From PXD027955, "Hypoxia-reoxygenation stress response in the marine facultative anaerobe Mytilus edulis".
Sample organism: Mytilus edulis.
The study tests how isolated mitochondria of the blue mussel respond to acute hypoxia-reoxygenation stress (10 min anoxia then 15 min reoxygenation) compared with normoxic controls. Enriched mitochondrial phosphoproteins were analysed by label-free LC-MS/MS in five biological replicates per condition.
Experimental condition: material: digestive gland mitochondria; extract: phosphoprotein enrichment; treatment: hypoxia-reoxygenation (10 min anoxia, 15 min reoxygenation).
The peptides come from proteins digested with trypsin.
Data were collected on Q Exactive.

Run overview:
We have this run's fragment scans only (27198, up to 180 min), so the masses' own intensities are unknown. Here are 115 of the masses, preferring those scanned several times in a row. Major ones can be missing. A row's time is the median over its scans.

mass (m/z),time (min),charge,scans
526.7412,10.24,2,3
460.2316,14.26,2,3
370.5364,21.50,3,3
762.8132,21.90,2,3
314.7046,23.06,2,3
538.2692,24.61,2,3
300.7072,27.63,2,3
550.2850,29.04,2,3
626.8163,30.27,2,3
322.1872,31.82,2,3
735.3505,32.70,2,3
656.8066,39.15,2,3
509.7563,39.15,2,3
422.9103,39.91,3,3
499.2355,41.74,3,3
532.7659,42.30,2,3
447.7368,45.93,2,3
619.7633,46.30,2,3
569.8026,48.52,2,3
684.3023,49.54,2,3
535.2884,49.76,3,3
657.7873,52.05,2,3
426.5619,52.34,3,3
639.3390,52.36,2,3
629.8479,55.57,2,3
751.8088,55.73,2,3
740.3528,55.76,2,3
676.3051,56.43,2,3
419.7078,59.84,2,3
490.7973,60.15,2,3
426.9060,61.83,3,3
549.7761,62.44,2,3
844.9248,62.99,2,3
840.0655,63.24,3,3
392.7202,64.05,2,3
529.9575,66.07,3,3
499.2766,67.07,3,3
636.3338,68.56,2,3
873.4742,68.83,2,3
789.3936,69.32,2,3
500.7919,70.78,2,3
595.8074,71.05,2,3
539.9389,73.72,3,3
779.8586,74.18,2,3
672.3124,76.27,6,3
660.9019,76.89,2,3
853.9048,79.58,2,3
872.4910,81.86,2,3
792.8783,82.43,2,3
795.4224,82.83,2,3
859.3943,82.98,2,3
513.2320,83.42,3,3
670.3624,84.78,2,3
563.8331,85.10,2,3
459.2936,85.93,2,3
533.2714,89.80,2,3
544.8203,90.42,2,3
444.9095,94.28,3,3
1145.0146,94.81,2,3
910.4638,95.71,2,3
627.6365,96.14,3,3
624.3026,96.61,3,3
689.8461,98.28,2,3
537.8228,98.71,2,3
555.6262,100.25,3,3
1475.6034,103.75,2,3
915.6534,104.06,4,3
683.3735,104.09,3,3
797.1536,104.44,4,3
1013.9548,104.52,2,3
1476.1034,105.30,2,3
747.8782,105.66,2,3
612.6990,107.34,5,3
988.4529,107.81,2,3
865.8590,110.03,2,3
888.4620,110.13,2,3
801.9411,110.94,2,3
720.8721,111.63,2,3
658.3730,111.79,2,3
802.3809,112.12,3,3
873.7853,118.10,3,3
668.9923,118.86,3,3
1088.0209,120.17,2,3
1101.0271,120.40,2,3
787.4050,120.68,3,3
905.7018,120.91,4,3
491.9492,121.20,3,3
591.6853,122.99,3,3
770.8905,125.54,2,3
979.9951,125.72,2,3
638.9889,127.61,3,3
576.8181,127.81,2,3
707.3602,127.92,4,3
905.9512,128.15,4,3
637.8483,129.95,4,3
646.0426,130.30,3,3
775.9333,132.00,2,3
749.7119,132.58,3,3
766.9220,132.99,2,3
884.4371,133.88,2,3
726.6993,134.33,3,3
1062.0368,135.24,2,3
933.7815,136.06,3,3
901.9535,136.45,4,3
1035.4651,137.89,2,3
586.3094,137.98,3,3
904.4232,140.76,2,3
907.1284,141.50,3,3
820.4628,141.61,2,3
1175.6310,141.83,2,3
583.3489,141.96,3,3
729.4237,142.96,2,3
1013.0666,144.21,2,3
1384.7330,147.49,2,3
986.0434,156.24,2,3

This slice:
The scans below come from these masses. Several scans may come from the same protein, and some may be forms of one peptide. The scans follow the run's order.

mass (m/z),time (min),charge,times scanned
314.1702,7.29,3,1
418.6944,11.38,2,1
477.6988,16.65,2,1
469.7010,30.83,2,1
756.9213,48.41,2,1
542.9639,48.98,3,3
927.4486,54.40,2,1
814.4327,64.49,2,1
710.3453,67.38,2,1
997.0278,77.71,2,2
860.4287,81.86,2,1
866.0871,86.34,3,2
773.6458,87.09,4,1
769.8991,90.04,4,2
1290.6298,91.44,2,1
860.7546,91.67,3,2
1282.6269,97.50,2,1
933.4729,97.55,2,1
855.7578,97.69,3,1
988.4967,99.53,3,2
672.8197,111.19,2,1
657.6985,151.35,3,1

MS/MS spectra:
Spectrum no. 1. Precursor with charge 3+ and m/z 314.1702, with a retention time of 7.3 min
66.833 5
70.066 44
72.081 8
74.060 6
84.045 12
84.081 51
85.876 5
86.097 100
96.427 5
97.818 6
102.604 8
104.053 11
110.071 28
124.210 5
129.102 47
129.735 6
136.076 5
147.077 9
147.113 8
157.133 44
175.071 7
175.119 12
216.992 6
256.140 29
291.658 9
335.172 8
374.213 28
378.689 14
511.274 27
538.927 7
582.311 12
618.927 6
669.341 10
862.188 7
Candidate sequences: {"ALSSAHQAR": "99%"}
Peak labels: immonium L/I at 86.097, a2 at 157.133, y4++ at 256.140, y3 at 374.213, immonium H at 110.071, y4 at 511.274, y7++ at 378.689, y1 at 175.119, y5 at 582.311, immonium Q-NH3 at 84.045, y6 at 669.341, SS-CO internal at 147.077, y5++ at 291.658, y6++ at 335.172, SS internal at 175.071

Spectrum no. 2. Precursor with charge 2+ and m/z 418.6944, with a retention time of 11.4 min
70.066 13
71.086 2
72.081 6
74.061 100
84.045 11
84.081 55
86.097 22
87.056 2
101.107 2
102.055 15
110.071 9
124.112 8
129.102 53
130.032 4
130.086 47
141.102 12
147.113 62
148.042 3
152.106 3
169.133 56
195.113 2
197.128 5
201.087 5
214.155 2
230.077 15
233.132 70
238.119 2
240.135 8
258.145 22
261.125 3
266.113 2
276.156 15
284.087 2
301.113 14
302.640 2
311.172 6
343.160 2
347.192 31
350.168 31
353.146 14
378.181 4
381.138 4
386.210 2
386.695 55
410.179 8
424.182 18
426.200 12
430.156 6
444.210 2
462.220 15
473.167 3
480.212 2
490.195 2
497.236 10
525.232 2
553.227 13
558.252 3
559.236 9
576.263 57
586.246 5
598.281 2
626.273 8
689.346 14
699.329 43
Candidate sequences: {"M(ox)INDAEK": "99%"}
Peak labels: a2 at 233.132, y1 at 147.113, y5 at 576.263, p-CH4SO++ at 386.695, immonium K-NH3 at 84.081, y1-H2O at 129.102, y1-NH3 at 130.086, y3 at 347.192, immonium L/I at 86.097, y2-H2O at 258.145, y4 at 462.220, immonium E at 102.055, y2 at 276.156, NDA internal at 301.113, y6 at 689.346, b4-CH4SO at 426.200, immonium E-H2O at 84.045, b5-CH4SO at 497.236, y5-NH3 at 559.236, b6-CH4SO at 626.273, p-NH3++ at 410.179, b3-CH4SO at 311.172, NDAE internal at 430.156, b2-CH4SO at 197.128, y5-H2O at 558.252, b2 at 261.125, b4-NH3 at 473.167, y4-H2O at 444.210, immonium N at 87.056, immonium K at 101.107, b4 at 490.195, IND internal at 343.160

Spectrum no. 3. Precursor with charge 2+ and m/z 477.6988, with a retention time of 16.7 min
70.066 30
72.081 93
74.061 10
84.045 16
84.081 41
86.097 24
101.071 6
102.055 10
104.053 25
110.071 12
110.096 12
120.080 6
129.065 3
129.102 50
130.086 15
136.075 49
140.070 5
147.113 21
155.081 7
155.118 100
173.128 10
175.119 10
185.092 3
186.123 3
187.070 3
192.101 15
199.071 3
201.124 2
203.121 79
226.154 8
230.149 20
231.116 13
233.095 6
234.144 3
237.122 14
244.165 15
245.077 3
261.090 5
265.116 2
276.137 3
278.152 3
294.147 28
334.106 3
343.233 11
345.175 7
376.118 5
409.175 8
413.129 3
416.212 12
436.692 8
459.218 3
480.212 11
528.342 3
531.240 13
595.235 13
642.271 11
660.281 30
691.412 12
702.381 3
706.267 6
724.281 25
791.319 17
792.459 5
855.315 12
Candidate sequences: {"VMEDADM(ox)K": "99%"}
Peak labels: immonium V at 72.081, a2 at 203.121, y1-H2O at 129.102, immonium K-NH3 at 84.081, y6-CH4SO at 660.281, y2 at 294.147, y6 at 724.281, immonium M at 104.053, y1 at 147.113, y2-CH4SO at 230.149, y7-CH4SO at 791.319, immonium E-H2O at 84.045, y1-NH3 at 130.086, y5-CH4SO at 531.240, y5 at 595.235, b2 at 231.116, y7 at 855.315, y4-CH4SO at 416.212, y4 at 480.212, immonium E at 102.055, y3 at 409.175, y3-CH4SO at 345.175, y6-H2O at 706.267, MED internal at 376.118, y2-H2O at 276.137, ADM(ox) internal at 334.106

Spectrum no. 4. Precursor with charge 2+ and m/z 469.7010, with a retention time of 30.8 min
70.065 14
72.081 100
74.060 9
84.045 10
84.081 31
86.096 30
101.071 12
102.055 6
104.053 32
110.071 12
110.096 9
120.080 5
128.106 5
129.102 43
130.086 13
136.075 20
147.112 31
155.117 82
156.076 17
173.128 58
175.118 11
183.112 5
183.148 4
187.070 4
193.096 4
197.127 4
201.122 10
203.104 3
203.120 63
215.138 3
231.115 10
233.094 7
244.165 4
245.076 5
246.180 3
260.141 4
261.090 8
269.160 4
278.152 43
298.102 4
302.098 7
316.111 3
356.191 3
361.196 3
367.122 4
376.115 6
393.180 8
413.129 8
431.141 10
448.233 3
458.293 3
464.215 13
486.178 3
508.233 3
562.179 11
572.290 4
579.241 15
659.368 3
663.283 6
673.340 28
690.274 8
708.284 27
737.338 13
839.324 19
Relative to scan 3, the neutral mass is about 16.00 Da lighter. Shared peaks include scan 3's b2 and y1. Moved by the same mass: scan 3's y2 to 278.152, y3 to 393.180, y4 to 464.215, y5 to 579.241, y6 to 708.284.
Candidate sequences: {"VMEDADMK": "99%"}
Peak labels: immonium V at 72.081, a2 at 203.120, y2 at 278.152, y1-H2O at 129.102, immonium M at 104.053, immonium K-NH3 at 84.081, y1 at 147.112, y6 at 708.284, y7 at 839.324, y5 at 579.241, y4 at 464.215, y1-NH3 at 130.086, b2 at 231.115, EDAD internal at 431.141, immonium E-H2O at 84.045, y6-H2O at 690.274, y3 at 393.180, ME internal at 261.090, DAD internal at 302.098, ME-CO internal at 233.094, immonium E at 102.055, MED internal at 376.115, ED internal at 245.076, EDA-H2O internal at 298.102, DA internal at 187.070, y2-H2O at 260.141, EDA internal at 316.111

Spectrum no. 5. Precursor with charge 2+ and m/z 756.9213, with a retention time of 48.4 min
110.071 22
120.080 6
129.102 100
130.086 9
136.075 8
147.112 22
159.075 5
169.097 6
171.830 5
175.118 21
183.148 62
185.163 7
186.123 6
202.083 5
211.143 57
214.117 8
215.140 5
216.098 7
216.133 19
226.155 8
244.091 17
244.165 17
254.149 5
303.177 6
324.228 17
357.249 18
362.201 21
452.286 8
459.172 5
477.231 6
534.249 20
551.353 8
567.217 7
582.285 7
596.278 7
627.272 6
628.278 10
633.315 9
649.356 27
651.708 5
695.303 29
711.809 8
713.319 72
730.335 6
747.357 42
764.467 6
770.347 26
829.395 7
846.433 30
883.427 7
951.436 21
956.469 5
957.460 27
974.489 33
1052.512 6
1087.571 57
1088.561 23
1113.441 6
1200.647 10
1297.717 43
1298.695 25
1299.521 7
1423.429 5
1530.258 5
Candidate sequences: {"SKPIIQVNVGDSQK": "99%"}
Peak labels: y1-H2O at 129.102, y10 at 1087.571, y12 at 1297.717, y7 at 747.357, y9 at 974.489, y8 at 846.433, y9-NH3 at 957.460, y12++ at 649.356, y1 at 147.112, y3 at 362.201, y5 at 534.249, b2 at 216.133, PII internal at 324.228, y11 at 1200.647, y1-NH3 at 130.086, y6 at 633.315, PIIQ internal at 452.286, PIIQV internal at 551.353, y8-NH3 at 829.395, y4 at 477.231, y7-NH3 at 730.335, y9-H2O at 956.469

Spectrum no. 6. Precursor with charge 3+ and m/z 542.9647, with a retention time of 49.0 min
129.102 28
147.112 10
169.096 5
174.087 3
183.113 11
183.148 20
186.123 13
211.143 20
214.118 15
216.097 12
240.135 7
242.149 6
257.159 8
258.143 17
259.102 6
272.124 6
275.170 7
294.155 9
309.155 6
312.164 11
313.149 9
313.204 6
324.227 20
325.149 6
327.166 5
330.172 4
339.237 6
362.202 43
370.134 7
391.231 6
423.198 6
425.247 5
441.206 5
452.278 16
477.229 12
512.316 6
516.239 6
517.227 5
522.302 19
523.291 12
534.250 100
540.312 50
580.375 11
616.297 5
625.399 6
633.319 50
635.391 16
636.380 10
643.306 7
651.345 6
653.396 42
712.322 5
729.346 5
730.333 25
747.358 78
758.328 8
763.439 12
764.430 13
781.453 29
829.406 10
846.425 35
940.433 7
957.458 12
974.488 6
Compared with scan 5, the neutral mass is about 114.04 Da heavier. The peaks in common include that scan's y1, y3, y4, y5, y6, y7, y8 and y9. Moved by the same mass: scan 5's b2 to 330.172 (b3 here).
Candidate sequences: {"NSKPIIQVNVGDSQK": "99%"}
Peak labels: y5 at 534.250, y7 at 747.358, y6 at 633.319, b5 at 540.312, y3 at 362.202, b6 at 653.396, y8 at 846.425, b7 at 781.453, y1-H2O at 129.102, y7-NH3 at 730.333, PII internal at 324.227, PI-CO internal at 183.148, PI internal at 211.143, b5-H2O at 522.302, y2-NH3 at 258.143, b6-H2O at 635.391, b4++ at 214.118, b7-NH3 at 764.430, y4 at 477.229, y9-NH3 at 957.458, b7-H2O at 763.439, SQ internal at 216.097, b5-NH3 at 523.291, b3-H2O at 312.164, y8-NH3 at 829.406, y1 at 147.112, b3-NH3 at 313.149, y2-H2O at 257.159, y2 at 275.170, IQ internal at 242.149, y9 at 974.488, b7++ at 391.231, a5 at 512.316, a6 at 625.399, VGD internal at 272.124, y5-H2O at 516.239, KPI internal at 339.237, y5-NH3 at 517.227, y7-H2O at 729.346, y6-NH3 at 616.297, b3 at 330.172, a2 at 174.087

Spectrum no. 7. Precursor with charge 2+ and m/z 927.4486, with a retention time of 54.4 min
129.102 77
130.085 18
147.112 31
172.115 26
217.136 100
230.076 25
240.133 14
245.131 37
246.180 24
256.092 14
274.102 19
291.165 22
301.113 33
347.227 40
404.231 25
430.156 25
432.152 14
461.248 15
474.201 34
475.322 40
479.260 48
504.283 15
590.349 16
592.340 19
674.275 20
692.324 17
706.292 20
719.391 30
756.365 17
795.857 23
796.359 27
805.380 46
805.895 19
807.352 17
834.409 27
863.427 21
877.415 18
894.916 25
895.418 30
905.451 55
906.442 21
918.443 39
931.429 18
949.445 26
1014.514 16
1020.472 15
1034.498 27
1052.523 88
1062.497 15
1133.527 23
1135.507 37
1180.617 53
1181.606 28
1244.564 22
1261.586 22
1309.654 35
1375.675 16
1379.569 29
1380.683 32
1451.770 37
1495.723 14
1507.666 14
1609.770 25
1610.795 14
Candidate sequences: {"MINDAEKFADEDKTVK": "99%"}
Peak labels: a2 at 217.136, y9 at 1052.523, y1-H2O at 129.102, y8 at 905.451, y10 at 1180.617, y14++ at 805.380, y3 at 347.227, y4 at 475.322, p-H2O++ at 918.443, b2 at 245.131, b10 at 1135.507, y11 at 1309.654, b4 at 474.201, NDA internal at 301.113, y12 at 1380.683, y1 at 147.112, y6 at 719.391, b12 at 1379.569, b14-H2O++ isotope at 796.359, y9-H2O at 1034.498, y7 at 834.409, b8 at 949.445, y14 at 1609.770, ND internal at 230.076, NDAE internal at 430.156, y2 at 246.180, b14-H2O++ at 795.857, b6 at 674.275, b8-H2O at 931.429, y1-NH3 at 130.085, y5 at 590.349, b9 at 1020.472, y13 at 1495.723, b13 at 1507.666

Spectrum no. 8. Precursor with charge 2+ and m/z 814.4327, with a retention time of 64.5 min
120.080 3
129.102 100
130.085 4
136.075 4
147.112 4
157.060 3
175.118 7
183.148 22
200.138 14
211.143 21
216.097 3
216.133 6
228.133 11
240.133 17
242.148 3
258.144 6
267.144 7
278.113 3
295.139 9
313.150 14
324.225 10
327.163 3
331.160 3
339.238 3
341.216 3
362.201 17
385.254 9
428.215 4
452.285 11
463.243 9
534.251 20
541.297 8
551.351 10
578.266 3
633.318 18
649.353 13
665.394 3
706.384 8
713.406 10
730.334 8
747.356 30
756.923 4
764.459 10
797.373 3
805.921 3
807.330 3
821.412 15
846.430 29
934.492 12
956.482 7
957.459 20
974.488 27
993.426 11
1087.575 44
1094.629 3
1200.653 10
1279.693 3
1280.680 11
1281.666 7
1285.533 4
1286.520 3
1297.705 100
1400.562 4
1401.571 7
Compared with scan 6, the neutral mass is about 0.98 Da heavier. The peaks in common include scan 6's y1, y3, y5, y6, y7, y8 and y9. Moved by the same mass: that scan's b3 to 331.160, b5 to 541.297.
Candidate sequences: {"N(deam)SKPIIQVNVGDSQK": "99%"}
Peak labels: y12 at 1297.705, y1-H2O at 129.102, y10 at 1087.575, y7 at 747.356, y8 at 846.430, y9 at 974.488, PI-CO internal at 183.148, PI internal at 211.143, y5 at 534.251, y9-NH3 at 957.459, y6 at 633.318, y3 at 362.201, b3-H2O at 313.150, QV-CO internal at 200.138, y12++ at 649.353, QV internal at 228.133, y12-NH3 at 1280.680, PIIQ internal at 452.285, PII internal at 324.225, PIIQV internal at 551.351, y11 at 1200.653, y13++ at 713.406, y7-NH3 at 730.334, b5 at 541.297, y9-H2O at 956.482, y2-NH3 at 258.144, SK internal at 216.133, y1 at 147.112, y14++ at 756.923, y1-NH3 at 130.085, b4 at 428.215, PIIQVN internal at 665.394, b3 at 331.160, IQV internal at 341.216, KPI internal at 339.238, p-NH3++ at 805.921, y12-H2O at 1279.693, IQ internal at 242.148, b10 at 1094.629, SQ internal at 216.097

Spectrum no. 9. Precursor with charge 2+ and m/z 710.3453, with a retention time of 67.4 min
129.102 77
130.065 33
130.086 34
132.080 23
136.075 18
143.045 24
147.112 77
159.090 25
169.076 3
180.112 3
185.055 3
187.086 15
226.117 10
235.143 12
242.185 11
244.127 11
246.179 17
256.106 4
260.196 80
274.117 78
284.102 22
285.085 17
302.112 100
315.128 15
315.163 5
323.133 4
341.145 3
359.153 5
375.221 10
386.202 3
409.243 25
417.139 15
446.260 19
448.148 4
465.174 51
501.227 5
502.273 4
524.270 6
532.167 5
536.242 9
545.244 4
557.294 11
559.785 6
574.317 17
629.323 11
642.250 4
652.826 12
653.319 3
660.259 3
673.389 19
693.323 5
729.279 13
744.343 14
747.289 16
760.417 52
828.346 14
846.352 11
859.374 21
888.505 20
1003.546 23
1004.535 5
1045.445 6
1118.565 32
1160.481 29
Candidate sequences: {"DWDDKSVQADIK": "90%"}
Peak labels: b2 at 302.112, y2 at 260.196, a2 at 274.117, y1-H2O at 129.102, y1 at 147.112, y7 at 760.417, y1-NH3 at 130.086, y10 at 1118.565, b10 at 1160.481, immonium W at 159.090, y9 at 1003.546, b2-H2O at 284.102, y8 at 888.505, y6 at 673.389, y4 at 446.260, y5 at 574.317, b6 at 747.289, b3 at 417.139, QAD internal at 315.128, b7-H2O at 828.346, b6-H2O at 729.279, y11++ at 652.826, y2-H2O at 242.185, y5-NH3 at 557.294, b7 at 846.352, DK internal at 244.127, y3 at 375.221, y10++ at 559.785, b9 at 1045.445, DDK internal at 359.153, SVQ internal at 315.163, b4 at 532.167, y9++ at 502.273, b5-H2O at 642.250, SVQA internal at 386.202, b5 at 660.259

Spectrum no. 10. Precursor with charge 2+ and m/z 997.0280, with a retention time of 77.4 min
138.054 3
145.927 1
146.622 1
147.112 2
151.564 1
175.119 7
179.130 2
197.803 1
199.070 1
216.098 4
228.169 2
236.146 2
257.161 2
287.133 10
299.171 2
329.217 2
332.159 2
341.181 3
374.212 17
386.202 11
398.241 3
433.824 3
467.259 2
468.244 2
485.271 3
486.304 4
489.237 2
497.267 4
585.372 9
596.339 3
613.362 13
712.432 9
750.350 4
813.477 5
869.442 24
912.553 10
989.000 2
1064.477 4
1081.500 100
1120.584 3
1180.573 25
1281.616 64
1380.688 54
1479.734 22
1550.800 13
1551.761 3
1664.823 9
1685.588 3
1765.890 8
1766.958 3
Candidate sequences: {"KVTNAVVTVPAYFNDAQR": "99%"}
Peak labels: y9 at 1081.500, y11 at 1281.616, y12 at 1380.688, y10 at 1180.573, y13 at 1479.734, y3 at 374.212, y14 at 1550.800, b6 at 613.362, VTNA internal at 386.202, TNA internal at 287.133, b9 at 912.553, a6 at 585.372, y15 at 1664.823, b7 at 712.432, y16 at 1765.890, y1 at 175.119, b8 at 813.477, y6 at 750.350, TN internal at 216.098, b5-NH3 at 497.267, y9-NH3 at 1064.477, b6-NH3 at 596.339, y4 at 489.237, b3 at 329.217, b2 at 228.169, PAY internal at 332.159

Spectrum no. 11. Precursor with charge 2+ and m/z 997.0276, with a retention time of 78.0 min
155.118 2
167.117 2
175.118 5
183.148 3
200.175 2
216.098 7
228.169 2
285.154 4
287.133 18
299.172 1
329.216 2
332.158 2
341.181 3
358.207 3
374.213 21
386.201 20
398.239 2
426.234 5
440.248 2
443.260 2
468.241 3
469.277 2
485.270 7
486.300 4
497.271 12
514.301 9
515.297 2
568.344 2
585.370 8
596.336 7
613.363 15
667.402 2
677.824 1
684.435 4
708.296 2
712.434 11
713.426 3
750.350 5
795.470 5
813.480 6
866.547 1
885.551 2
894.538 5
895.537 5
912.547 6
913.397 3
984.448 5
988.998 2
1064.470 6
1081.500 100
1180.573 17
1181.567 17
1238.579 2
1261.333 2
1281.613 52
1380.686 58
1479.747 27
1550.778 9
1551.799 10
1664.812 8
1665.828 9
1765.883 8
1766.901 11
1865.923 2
The same precursor as scan 10. Recurring here: that scan's y9, y10, y11, y12, y13, y14, y15 and y16.
Candidate sequences: {"KVTNAVVTVPAYFNDAQR": "99%"}
Peak labels: y9 at 1081.500, y12 at 1380.686, y11 at 1281.613, y13 at 1479.747, y3 at 374.213, VTNA internal at 386.201, TNA internal at 287.133, y10 isotope at 1181.567, y10 at 1180.573, b6 at 613.363, b5-NH3 at 497.271, b7 at 712.434, y16 isotope at 1766.901, y14 at 1550.778, y15 isotope at 1665.828, b5 at 514.301, a6 at 585.370, y15 at 1664.812, y16 at 1765.883, TN internal at 216.098, b6-NH3 at 596.336, y9-NH3 at 1064.470, b9 at 912.547, b8 at 813.480, y1 at 175.118, b8-H2O at 795.470, b9-H2O isotope at 895.537, b9-H2O at 894.538, y8 at 984.448, b4-NH3 at 426.234, y6 at 750.350, a5 at 486.300, NAV internal at 285.154, a7 at 684.435, b2 at 228.169, PAY internal at 332.158, b3 at 329.216, a2 at 200.175, b4 at 443.260, PAYFND internal at 708.296

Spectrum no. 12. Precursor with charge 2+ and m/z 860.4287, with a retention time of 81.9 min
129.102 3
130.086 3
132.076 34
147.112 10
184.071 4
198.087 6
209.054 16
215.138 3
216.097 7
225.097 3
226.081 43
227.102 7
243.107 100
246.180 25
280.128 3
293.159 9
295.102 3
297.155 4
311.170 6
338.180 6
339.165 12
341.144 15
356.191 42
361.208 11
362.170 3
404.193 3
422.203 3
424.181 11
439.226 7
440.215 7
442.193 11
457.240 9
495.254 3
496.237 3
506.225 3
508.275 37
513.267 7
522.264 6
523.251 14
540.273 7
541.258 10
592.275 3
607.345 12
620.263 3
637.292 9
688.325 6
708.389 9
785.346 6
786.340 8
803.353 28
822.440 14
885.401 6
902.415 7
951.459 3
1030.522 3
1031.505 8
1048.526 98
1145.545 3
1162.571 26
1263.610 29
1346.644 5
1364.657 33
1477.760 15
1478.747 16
Candidate sequences: {"NQLTTNPENTVFDVK": "99%"}
Peak labels: b2 at 243.107, y9 at 1048.526, b2-NH3 at 226.081, b3 at 356.191, y4 at 508.275, y12 at 1364.657, y11 at 1263.610, y10 at 1162.571, y2 at 246.180, y13 at 1477.760, NPE internal at 341.144, y7 at 822.440, y5 at 607.345, b3-NH3 at 339.165, y3 at 361.208, TNPE internal at 442.193, y1 at 147.112, b5-NH3 at 541.258, b4 at 457.240, y6 at 708.389, y9-NH3 at 1031.505, TN internal at 216.097, b5-H2O at 540.273, PE internal at 227.102, b4-H2O at 439.226, b4-NH3 at 440.215, b3-H2O at 338.180, PENTVF internal at 688.325, TN-H2O internal at 198.087, y12-H2O at 1346.644, y1-NH3 at 130.086, VFD internal at 362.170, y10-NH3 at 1145.545, y1-H2O at 129.102, y9-H2O at 1030.522, y8 at 951.459, b2-H2O at 225.097, LT internal at 215.138

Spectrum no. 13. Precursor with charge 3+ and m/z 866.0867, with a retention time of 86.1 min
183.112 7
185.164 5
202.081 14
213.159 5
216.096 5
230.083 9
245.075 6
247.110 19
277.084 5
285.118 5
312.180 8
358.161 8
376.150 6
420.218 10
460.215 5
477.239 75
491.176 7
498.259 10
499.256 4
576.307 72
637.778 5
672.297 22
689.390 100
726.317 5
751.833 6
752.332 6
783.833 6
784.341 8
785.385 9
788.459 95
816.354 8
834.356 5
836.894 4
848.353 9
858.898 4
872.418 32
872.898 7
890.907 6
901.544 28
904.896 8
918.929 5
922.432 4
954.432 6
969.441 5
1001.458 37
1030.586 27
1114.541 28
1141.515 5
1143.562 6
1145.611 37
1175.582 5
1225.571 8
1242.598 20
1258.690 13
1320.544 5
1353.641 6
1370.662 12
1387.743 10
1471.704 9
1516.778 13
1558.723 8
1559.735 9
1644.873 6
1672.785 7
Candidate sequences: {"VM(ox)EDADM(ox)KKEEIDEIVLVGGSTR": "99%"}
Peak labels: y7 at 689.390, y8 at 788.459, y5 at 477.239, y6 at 576.307, y11 at 1145.611, y9 at 901.544, y10 at 1030.586, b2 at 247.110, GGS internal at 202.081, y12 at 1258.690, y14 at 1516.778, y4 at 420.218, y13 at 1387.743, b14++ at 848.353, EID internal at 358.161, b15++ at 904.896, b13++ isotope at 784.341, b4 at 491.176, b2-CH4SO at 183.112, y15 at 1644.873, b13++ at 783.833, b16++ at 954.432, b3 at 376.150, ED internal at 245.075, M(ox)E internal at 277.084, b12++ at 726.317, IV-CO internal at 185.164, y5-NH3 at 460.215, b11-H2O at 1320.544, IV internal at 213.159

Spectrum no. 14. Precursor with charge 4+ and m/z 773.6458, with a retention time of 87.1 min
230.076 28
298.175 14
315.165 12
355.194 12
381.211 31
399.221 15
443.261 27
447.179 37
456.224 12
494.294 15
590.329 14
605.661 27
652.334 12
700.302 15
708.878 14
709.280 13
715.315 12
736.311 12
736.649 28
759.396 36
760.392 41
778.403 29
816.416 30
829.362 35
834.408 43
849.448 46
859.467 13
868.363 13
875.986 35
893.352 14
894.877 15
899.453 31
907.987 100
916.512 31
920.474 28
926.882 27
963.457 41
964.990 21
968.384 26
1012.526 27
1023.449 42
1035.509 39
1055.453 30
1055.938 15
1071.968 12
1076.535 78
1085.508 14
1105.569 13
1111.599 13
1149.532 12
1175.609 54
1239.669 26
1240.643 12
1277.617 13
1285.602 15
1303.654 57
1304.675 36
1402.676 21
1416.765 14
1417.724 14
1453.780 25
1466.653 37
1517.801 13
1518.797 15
Candidate sequences: {"KSQVFSTAADNQPTVTIQVLEGERPM(ox)TK": "99%"}
Peak labels: y16++ at 907.987, y9 at 1076.535, y11 at 1303.654, y10 at 1175.609, b8 at 849.448, y7 at 834.408, y8 at 963.457, b7-H2O at 760.392, b10 at 1035.509, y13++ at 759.396, y16-CH4SO++ at 875.986, y8-CH4SO at 899.453, y7-H2O at 816.416, b7 at 778.403, DN internal at 230.076, b9 at 920.474, y16+++ at 605.661, b4 at 443.261, y11-CH4SO at 1239.669, y13 isotope at 1518.797, PTVT internal at 399.221, y12 at 1416.765, b5 at 590.329, PTV internal at 298.175, y12++ at 708.878, y13 at 1517.801, b12 at 1277.617, y15++ at 859.467, SQV internal at 315.165, y11++ at 652.334, b11 at 1149.532

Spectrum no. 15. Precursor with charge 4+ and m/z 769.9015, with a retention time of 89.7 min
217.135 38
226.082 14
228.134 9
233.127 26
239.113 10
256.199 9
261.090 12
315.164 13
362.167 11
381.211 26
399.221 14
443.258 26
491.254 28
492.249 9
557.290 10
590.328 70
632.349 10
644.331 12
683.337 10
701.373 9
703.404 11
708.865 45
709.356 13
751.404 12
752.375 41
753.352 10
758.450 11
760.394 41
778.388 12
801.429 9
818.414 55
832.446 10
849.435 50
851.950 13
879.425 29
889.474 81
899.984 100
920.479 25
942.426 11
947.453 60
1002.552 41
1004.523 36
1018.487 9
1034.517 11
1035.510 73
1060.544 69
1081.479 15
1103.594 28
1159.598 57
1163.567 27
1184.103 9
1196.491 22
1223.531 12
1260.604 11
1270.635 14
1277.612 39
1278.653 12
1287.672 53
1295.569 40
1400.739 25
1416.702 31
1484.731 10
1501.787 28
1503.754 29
Candidate sequences: {"KSQVFSTAADNQPTVTIQVLEGERPMTK as its M+1 isotope": "98%"}
Peak labels: y16++ at 899.984, b10 at 1035.510, b5 at 590.328, y9 at 1060.544, y8 at 947.453, y10 at 1159.598, y7 at 818.414, y11 at 1287.672, b8 at 849.435, b7-H2O at 760.394, b12 at 1277.612, y13 at 1501.787, b4 at 443.258, b9 at 920.479, y12 at 1400.739, y11-NH3 at 1270.635, PTVT internal at 399.221, SQV internal at 315.164, y11++ at 644.331, y13++ at 751.404, b12-NH3 at 1260.604, y3-NH3 at 362.167, y5 at 632.349, b10-NH3 at 1018.487, QV internal at 228.134

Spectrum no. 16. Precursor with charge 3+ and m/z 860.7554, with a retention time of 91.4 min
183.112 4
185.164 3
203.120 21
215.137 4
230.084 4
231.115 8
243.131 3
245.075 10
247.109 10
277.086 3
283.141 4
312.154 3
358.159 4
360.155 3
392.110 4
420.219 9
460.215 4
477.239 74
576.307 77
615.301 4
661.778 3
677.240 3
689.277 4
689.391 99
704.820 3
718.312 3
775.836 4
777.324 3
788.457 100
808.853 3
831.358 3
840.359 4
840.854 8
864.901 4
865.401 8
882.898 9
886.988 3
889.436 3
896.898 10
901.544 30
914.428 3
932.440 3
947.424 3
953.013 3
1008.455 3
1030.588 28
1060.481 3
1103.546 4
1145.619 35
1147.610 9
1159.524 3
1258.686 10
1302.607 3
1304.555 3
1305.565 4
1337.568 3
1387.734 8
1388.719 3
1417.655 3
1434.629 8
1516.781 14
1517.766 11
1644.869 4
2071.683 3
Compared with scan 13, the neutral mass is about 15.99 Da lighter. The peaks in common include that scan's y8, y9, y10, y11, y12, y13, y14 and y15. Moved by the same mass, divided by the ion's charge: that scan's b12++ to 718.312, b13++ to 775.836, b14++ to 840.359, b15++ to 896.898.
Candidate sequences: {"VM(ox)EDADMKKEEIDEIVLVGGSTR": "85%", "VMEDADM(ox)KKEEIDEIVLVGGSTR": "15%"}
The peaks do not settle the modification site.
Peak labels, assuming the first: y8 at 788.457, y7 at 689.391, y6 at 576.307, y5 at 477.239, y11 at 1145.619, y9 at 901.544, y10 at 1030.588, y14 at 1516.781, b2 at 247.109, y12 at 1258.686, b15++ at 896.898, ED internal at 245.075, y4 at 420.219, b14++ isotope at 840.854, y13 at 1387.734, b14++ at 840.359, b2-CH4SO at 183.112, b13++ at 775.836, EID internal at 358.159, b11-H2O isotope at 1305.565, y5-NH3 at 460.215, M(ox)ED internal at 392.110, EI-CO internal at 215.137, y15 at 1644.869, b12++ at 718.312, M(ox)E internal at 277.086, b3-CH4SO at 312.154, b6 at 677.240, b14-H2O++ at 831.358, b11-H2O at 1304.555, y16++ at 886.988, b11++ at 661.778, EI internal at 243.131

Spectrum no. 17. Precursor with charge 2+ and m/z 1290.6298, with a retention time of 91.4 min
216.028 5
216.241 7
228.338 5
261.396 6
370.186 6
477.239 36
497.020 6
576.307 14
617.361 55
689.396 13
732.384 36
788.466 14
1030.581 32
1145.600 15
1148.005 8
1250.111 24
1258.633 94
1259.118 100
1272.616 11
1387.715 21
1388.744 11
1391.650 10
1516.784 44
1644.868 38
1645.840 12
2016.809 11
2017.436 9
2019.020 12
Same neutral mass as scan 16, in a different charge state and at about the same time. The peaks in common include that scan's y6, y7, y8, y10, y11, y13, y14 and y15.
Candidate sequences: {"VM(ox)EDADMKKEEIDEIVLVGGSTR": "65%", "VMEDADM(ox)KKEEIDEIVLVGGSTR": "25%"}
The peaks do not settle the modification site.
Peak labels, assuming the first: y14 at 1516.784, y15 at 1644.868, y5 at 477.239, y10 at 1030.581, y13 at 1387.715, y11 at 1145.600, y6 at 576.307, y8 at 788.466, y7 at 689.396, y18 at 2019.020

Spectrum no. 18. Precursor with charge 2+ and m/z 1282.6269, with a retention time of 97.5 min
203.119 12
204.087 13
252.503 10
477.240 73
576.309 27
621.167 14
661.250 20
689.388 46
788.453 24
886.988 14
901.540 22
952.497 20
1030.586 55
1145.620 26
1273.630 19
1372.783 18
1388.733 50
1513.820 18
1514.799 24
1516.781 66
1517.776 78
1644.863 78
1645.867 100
Against scan 16, the neutral mass is about 16.01 Da lighter. The peaks in common include that scan's y7, y8, y9, y10, y11, y14, y15 and y16++. Shifted by that mass: scan 16's b6 to 661.250.
Candidate sequences: {"VMEDADMKKEEIDEIVLVGGSTR": "99%"}
Peak labels: y15 isotope at 1645.867, y15 at 1644.863, y14 isotope at 1517.776, y5 at 477.240, y14 at 1516.781, y10 at 1030.586, y7 at 689.388, y6 at 576.309, y11 at 1145.620, y8 at 788.453, y9 at 901.540, y17++ at 952.497, b6 at 661.250, p-H2O++ at 1273.630, y16++ at 886.988, a2 at 203.119

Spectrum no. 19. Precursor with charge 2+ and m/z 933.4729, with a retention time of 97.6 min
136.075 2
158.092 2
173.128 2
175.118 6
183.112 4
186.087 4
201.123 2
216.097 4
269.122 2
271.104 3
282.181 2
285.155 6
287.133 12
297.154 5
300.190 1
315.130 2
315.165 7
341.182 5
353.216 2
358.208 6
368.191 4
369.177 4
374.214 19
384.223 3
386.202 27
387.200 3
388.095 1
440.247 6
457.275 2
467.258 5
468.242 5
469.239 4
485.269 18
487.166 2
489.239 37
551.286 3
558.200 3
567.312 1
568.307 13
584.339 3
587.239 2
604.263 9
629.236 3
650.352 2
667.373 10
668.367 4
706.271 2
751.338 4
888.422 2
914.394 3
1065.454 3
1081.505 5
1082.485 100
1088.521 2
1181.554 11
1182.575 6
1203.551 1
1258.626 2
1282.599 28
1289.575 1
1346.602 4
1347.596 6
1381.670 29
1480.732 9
Relative to scan 10, the neutral mass is about 127.11 Da lighter. Shared peaks include that scan's y1, y3 and y4.
Candidate sequences: {"VTNAVVTVPAYFN(deam)DAQR": "98%"}
Peak labels: y9 at 1082.485, y4 at 489.239, y12 at 1381.670, y11 at 1282.599, b4 at 386.202, y3 at 374.214, b5 at 485.269, TNA internal at 287.133, y10 at 1181.554, b7-H2O at 667.373, y13 at 1480.732, y5 at 604.263, b3 at 315.165, y1 at 175.118, NAV internal at 285.155, a4 at 358.208, b3-H2O at 297.154, b5-NH3 at 468.242, b5-H2O at 467.258, TN internal at 216.097, b4-H2O at 368.191, NA internal at 186.087, y6 at 751.338, b2-H2O at 183.112, b4-NH3 at 369.177, NAVV internal at 384.223, y9-NH3 at 1065.454, y7 at 914.394, b6 at 584.339, y1-NH3 at 158.092, a2 at 173.128, VVT-H2O internal at 282.181, y5-NH3 at 587.239, immonium Y at 136.075, a5 at 457.275, b2 at 201.123, TNA-H2O internal at 269.122, DAQ internal at 315.130, b6-NH3 at 567.312, VVT internal at 300.190

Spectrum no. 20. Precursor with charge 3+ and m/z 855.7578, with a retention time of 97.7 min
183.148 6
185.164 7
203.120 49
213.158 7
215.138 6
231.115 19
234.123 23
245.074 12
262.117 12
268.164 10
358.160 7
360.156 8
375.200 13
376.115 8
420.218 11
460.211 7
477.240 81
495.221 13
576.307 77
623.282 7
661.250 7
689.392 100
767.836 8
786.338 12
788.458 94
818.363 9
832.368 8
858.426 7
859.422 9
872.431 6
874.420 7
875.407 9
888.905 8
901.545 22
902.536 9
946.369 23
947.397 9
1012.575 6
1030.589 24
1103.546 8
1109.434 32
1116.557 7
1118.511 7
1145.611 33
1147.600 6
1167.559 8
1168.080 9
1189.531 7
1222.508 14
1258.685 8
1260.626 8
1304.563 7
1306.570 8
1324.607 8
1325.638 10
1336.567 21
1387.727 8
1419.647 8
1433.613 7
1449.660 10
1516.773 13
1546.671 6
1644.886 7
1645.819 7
Candidate sequences: {"VMEDADMKKEEIDEIVLVGGSTR as its M+1 isotope": "99%"}
Peak labels: y7 at 689.392, y8 at 788.458, y5 at 477.240, y6 at 576.307, a2 at 203.120, y11 at 1145.611, y10 at 1030.589, y9 at 901.545, b2 at 231.115, y14 at 1516.773, ED internal at 245.074, y4 at 420.218, y12 at 1258.685, b12 at 1419.647, b11 at 1306.570, b13++ at 767.836, b3 at 360.156, b14++ at 832.368, MED internal at 376.115, b15++ at 888.905, y13 at 1387.727, y21++ at 1167.559, y15 at 1644.886, EID internal at 358.160, b6 at 661.250, y5-NH3 at 460.211, IV internal at 213.158, IV-CO internal at 185.164, y10-H2O at 1012.575

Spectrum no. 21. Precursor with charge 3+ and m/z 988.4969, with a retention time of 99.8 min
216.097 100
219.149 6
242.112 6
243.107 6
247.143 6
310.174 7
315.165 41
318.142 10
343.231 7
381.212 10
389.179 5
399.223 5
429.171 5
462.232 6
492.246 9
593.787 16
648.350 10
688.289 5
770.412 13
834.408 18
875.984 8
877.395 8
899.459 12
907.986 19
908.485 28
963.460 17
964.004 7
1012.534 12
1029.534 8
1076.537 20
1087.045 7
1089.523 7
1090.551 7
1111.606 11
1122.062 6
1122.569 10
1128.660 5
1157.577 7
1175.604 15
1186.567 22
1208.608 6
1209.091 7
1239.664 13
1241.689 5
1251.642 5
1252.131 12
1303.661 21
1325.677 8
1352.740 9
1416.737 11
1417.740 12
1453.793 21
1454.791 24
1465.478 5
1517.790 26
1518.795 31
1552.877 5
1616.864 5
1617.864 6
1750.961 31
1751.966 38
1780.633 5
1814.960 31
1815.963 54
Relative to scan 14, this peptide measures about 128.09 Da lighter. Shared peaks include that scan's y7, y8, y9, y10, y11, y12, y13 and y16++. Moved by the same mass: scan 14's b5 to 462.232 (b4 here).
Candidate sequences: {"SQVFSTAADNQPTVTIQVLEGERPM(ox)TK": "99%"}
Peak labels: b2 at 216.097, y16 isotope at 1815.963, b3 at 315.165, y16-CH4SO isotope at 1751.966, y16 at 1814.960, y13 isotope at 1518.795, y16-CH4SO at 1750.961, y16++ isotope at 908.485, y13 at 1517.790, y13-CH4SO isotope at 1454.791, y11 at 1303.661, y13-CH4SO at 1453.793, y9 at 1076.537, y16++ at 907.986, y7 at 834.408, y8 at 963.460, y10 at 1175.604, y11-CH4SO at 1239.664, y7-CH4SO at 770.412, y8-CH4SO at 899.459, y12 isotope at 1417.740, y9-CH4SO at 1012.534, y12 at 1416.737, y10-CH4SO at 1111.606, y20++ isotope at 1122.569, y5 at 648.350, y4 at 492.246, y12-CH4SO at 1352.740, y16-CH4SO++ at 875.984, y21++ at 1157.577, y20++ at 1122.062, NQ internal at 243.107, y14 isotope at 1617.864, b4 at 462.232, VF internal at 247.143, VF-CO internal at 219.149, PTVT internal at 399.223, ADNQ internal at 429.171, y14 at 1616.864

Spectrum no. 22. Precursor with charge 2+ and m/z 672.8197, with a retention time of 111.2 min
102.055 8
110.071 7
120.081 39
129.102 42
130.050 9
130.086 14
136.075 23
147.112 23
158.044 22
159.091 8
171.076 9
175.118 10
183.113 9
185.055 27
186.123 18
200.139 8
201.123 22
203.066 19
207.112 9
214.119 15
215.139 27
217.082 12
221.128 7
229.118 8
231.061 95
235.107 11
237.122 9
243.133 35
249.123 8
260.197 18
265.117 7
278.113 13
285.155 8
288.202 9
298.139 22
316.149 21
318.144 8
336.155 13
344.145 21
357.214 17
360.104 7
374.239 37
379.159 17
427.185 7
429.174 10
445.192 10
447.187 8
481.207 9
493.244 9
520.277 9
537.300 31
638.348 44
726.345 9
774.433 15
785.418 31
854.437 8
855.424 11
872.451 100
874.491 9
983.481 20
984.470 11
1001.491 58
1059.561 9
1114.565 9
Candidate sequences: {"N(deam)DLESFTYNLK": "98%"}
Peak labels: y7 at 872.451, b2 at 231.061, y8 at 1001.491, y5 at 638.348, y1-H2O at 129.102, immonium F at 120.081, y3 at 374.239, LE internal at 243.133, y6 at 785.418, y4 at 537.300, LE-CO internal at 215.139, y1 at 147.112, immonium Y at 136.075, DL-CO internal at 201.123, a3 at 316.149, b3 at 344.145, y8-H2O at 983.481, a2 at 203.066, y2 at 260.197, y3-NH3 at 357.214, TYN internal at 379.159, y1-NH3 at 130.086, YN internal at 278.113, SFT internal at 336.155, ES internal at 217.082, SF internal at 235.107, y8-NH3 at 984.470, y7-NH3 at 855.424, DLES internal at 445.192, SF-CO internal at 207.112, y4-NH3 at 520.277, TY-CO internal at 237.122, SFT-H2O internal at 318.144, immonium E at 102.055, y7-H2O at 854.437, DL internal at 229.118, FT internal at 249.123, TY internal at 265.117, FT-CO internal at 221.128

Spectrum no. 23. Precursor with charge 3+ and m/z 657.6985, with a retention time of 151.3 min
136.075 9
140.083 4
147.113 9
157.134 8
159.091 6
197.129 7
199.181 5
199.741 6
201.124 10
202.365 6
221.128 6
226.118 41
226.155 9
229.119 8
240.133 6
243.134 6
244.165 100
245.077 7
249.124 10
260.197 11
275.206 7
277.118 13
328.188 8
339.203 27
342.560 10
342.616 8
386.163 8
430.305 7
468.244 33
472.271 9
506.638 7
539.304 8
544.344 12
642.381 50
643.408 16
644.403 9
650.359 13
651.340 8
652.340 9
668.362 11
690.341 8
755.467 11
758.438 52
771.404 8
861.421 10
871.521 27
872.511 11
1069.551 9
Candidate sequences: {"GVPQIEVTFEIDVNGILK": "90%"}
Peak labels: y7 at 758.438, PQIE internal at 468.244, PQI internal at 339.203, y8 at 871.521, y6 at 643.408, y5 at 544.344, PQIEVT internal at 668.362, y2 at 260.197, y1 at 147.113, a3 at 226.155, IDV internal at 328.188, y4 at 430.305

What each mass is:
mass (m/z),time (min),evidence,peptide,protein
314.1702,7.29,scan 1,ALSSAHQAR,HSPA5 (A0A8S3T5E1)
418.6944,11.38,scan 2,M(ox)INDAEK,HSPA5 (A0A8S3T5E1)
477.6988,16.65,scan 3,VMEDADM(ox)K,HSPA5 (A0A8S3T5E1)
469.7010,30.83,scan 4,VMEDADMK,HSPA5 (A0A8S3T5E1)
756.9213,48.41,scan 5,SKPIIQVNVGDSQK,HSPA5 (A0A8S3T5E1)
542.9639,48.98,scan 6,NSKPIIQVNVGDSQK,HSPA5 (A0A8S3T5E1)
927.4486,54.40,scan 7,MINDAEKFADEDKTVK,HSPA5 (A0A8S3T5E1)
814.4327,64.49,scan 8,N(deam)SKPIIQVNVGDSQK,HSPA5 (A0A8S3T5E1)
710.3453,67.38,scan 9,DWDDKSVQADIK,HSPA5 (A0A8S3T5E1)
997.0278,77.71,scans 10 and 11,KVTNAVVTVPAYFNDAQR,HSPA5 (A0A8S3T5E1)
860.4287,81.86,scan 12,NQLTTNPENTVFDVK,HSPA5 (A0A8S3T5E1)
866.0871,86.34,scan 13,VM(ox)EDADM(ox)KKEEIDEIVLVGGSTR,HSPA5 (A0A8S3T5E1)
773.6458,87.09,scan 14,KSQVFSTAADNQPTVTIQVLEGERPM(ox)TK,HSPA5 (A0A8S3T5E1)
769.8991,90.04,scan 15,KSQVFSTAADNQPTVTIQVLEGERPMTK as its M+1 isotope,HSPA5 (A0A8S3T5E1)
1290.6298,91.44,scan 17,VM(ox)EDADMKKEEIDEIVLVGGSTR (site uncertain),HSPA5 (A0A8S3T5E1)
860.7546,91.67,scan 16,VM(ox)EDADMKKEEIDEIVLVGGSTR (site uncertain),HSPA5 (A0A8S3T5E1)
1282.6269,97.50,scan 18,VMEDADMKKEEIDEIVLVGGSTR,HSPA5 (A0A8S3T5E1)
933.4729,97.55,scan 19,VTNAVVTVPAYFN(deam)DAQR,HSPA5 (A0A8S3T5E1)
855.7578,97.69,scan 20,VMEDADMKKEEIDEIVLVGGSTR as its M+1 isotope,HSPA5 (A0A8S3T5E1)
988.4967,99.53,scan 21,SQVFSTAADNQPTVTIQVLEGERPM(ox)TK,HSPA5 (A0A8S3T5E1)
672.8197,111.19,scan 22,N(deam)DLESFTYNLK,HSPA5 (A0A8S3T5E1)
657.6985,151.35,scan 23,GVPQIEVTFEIDVNGILK,HSPA5 (A0A8S3T5E1)

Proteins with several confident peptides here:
- Scans 1, 2, 3, 4, 5, 6, 7, 8, 9, 10, 11, 12, 13, 14, 15, 16, 17, 18, 19, 20, 21, 22 and 23: 15 peptides of HSPA5 (MEDL_40066, A0A8S3T5E1). These scans cover residues 100-114, 120-131, 141-155, 181-198, 315-323, 362-384, 464-491, 510-527, 558-573 and 580-590 of its 679 residues.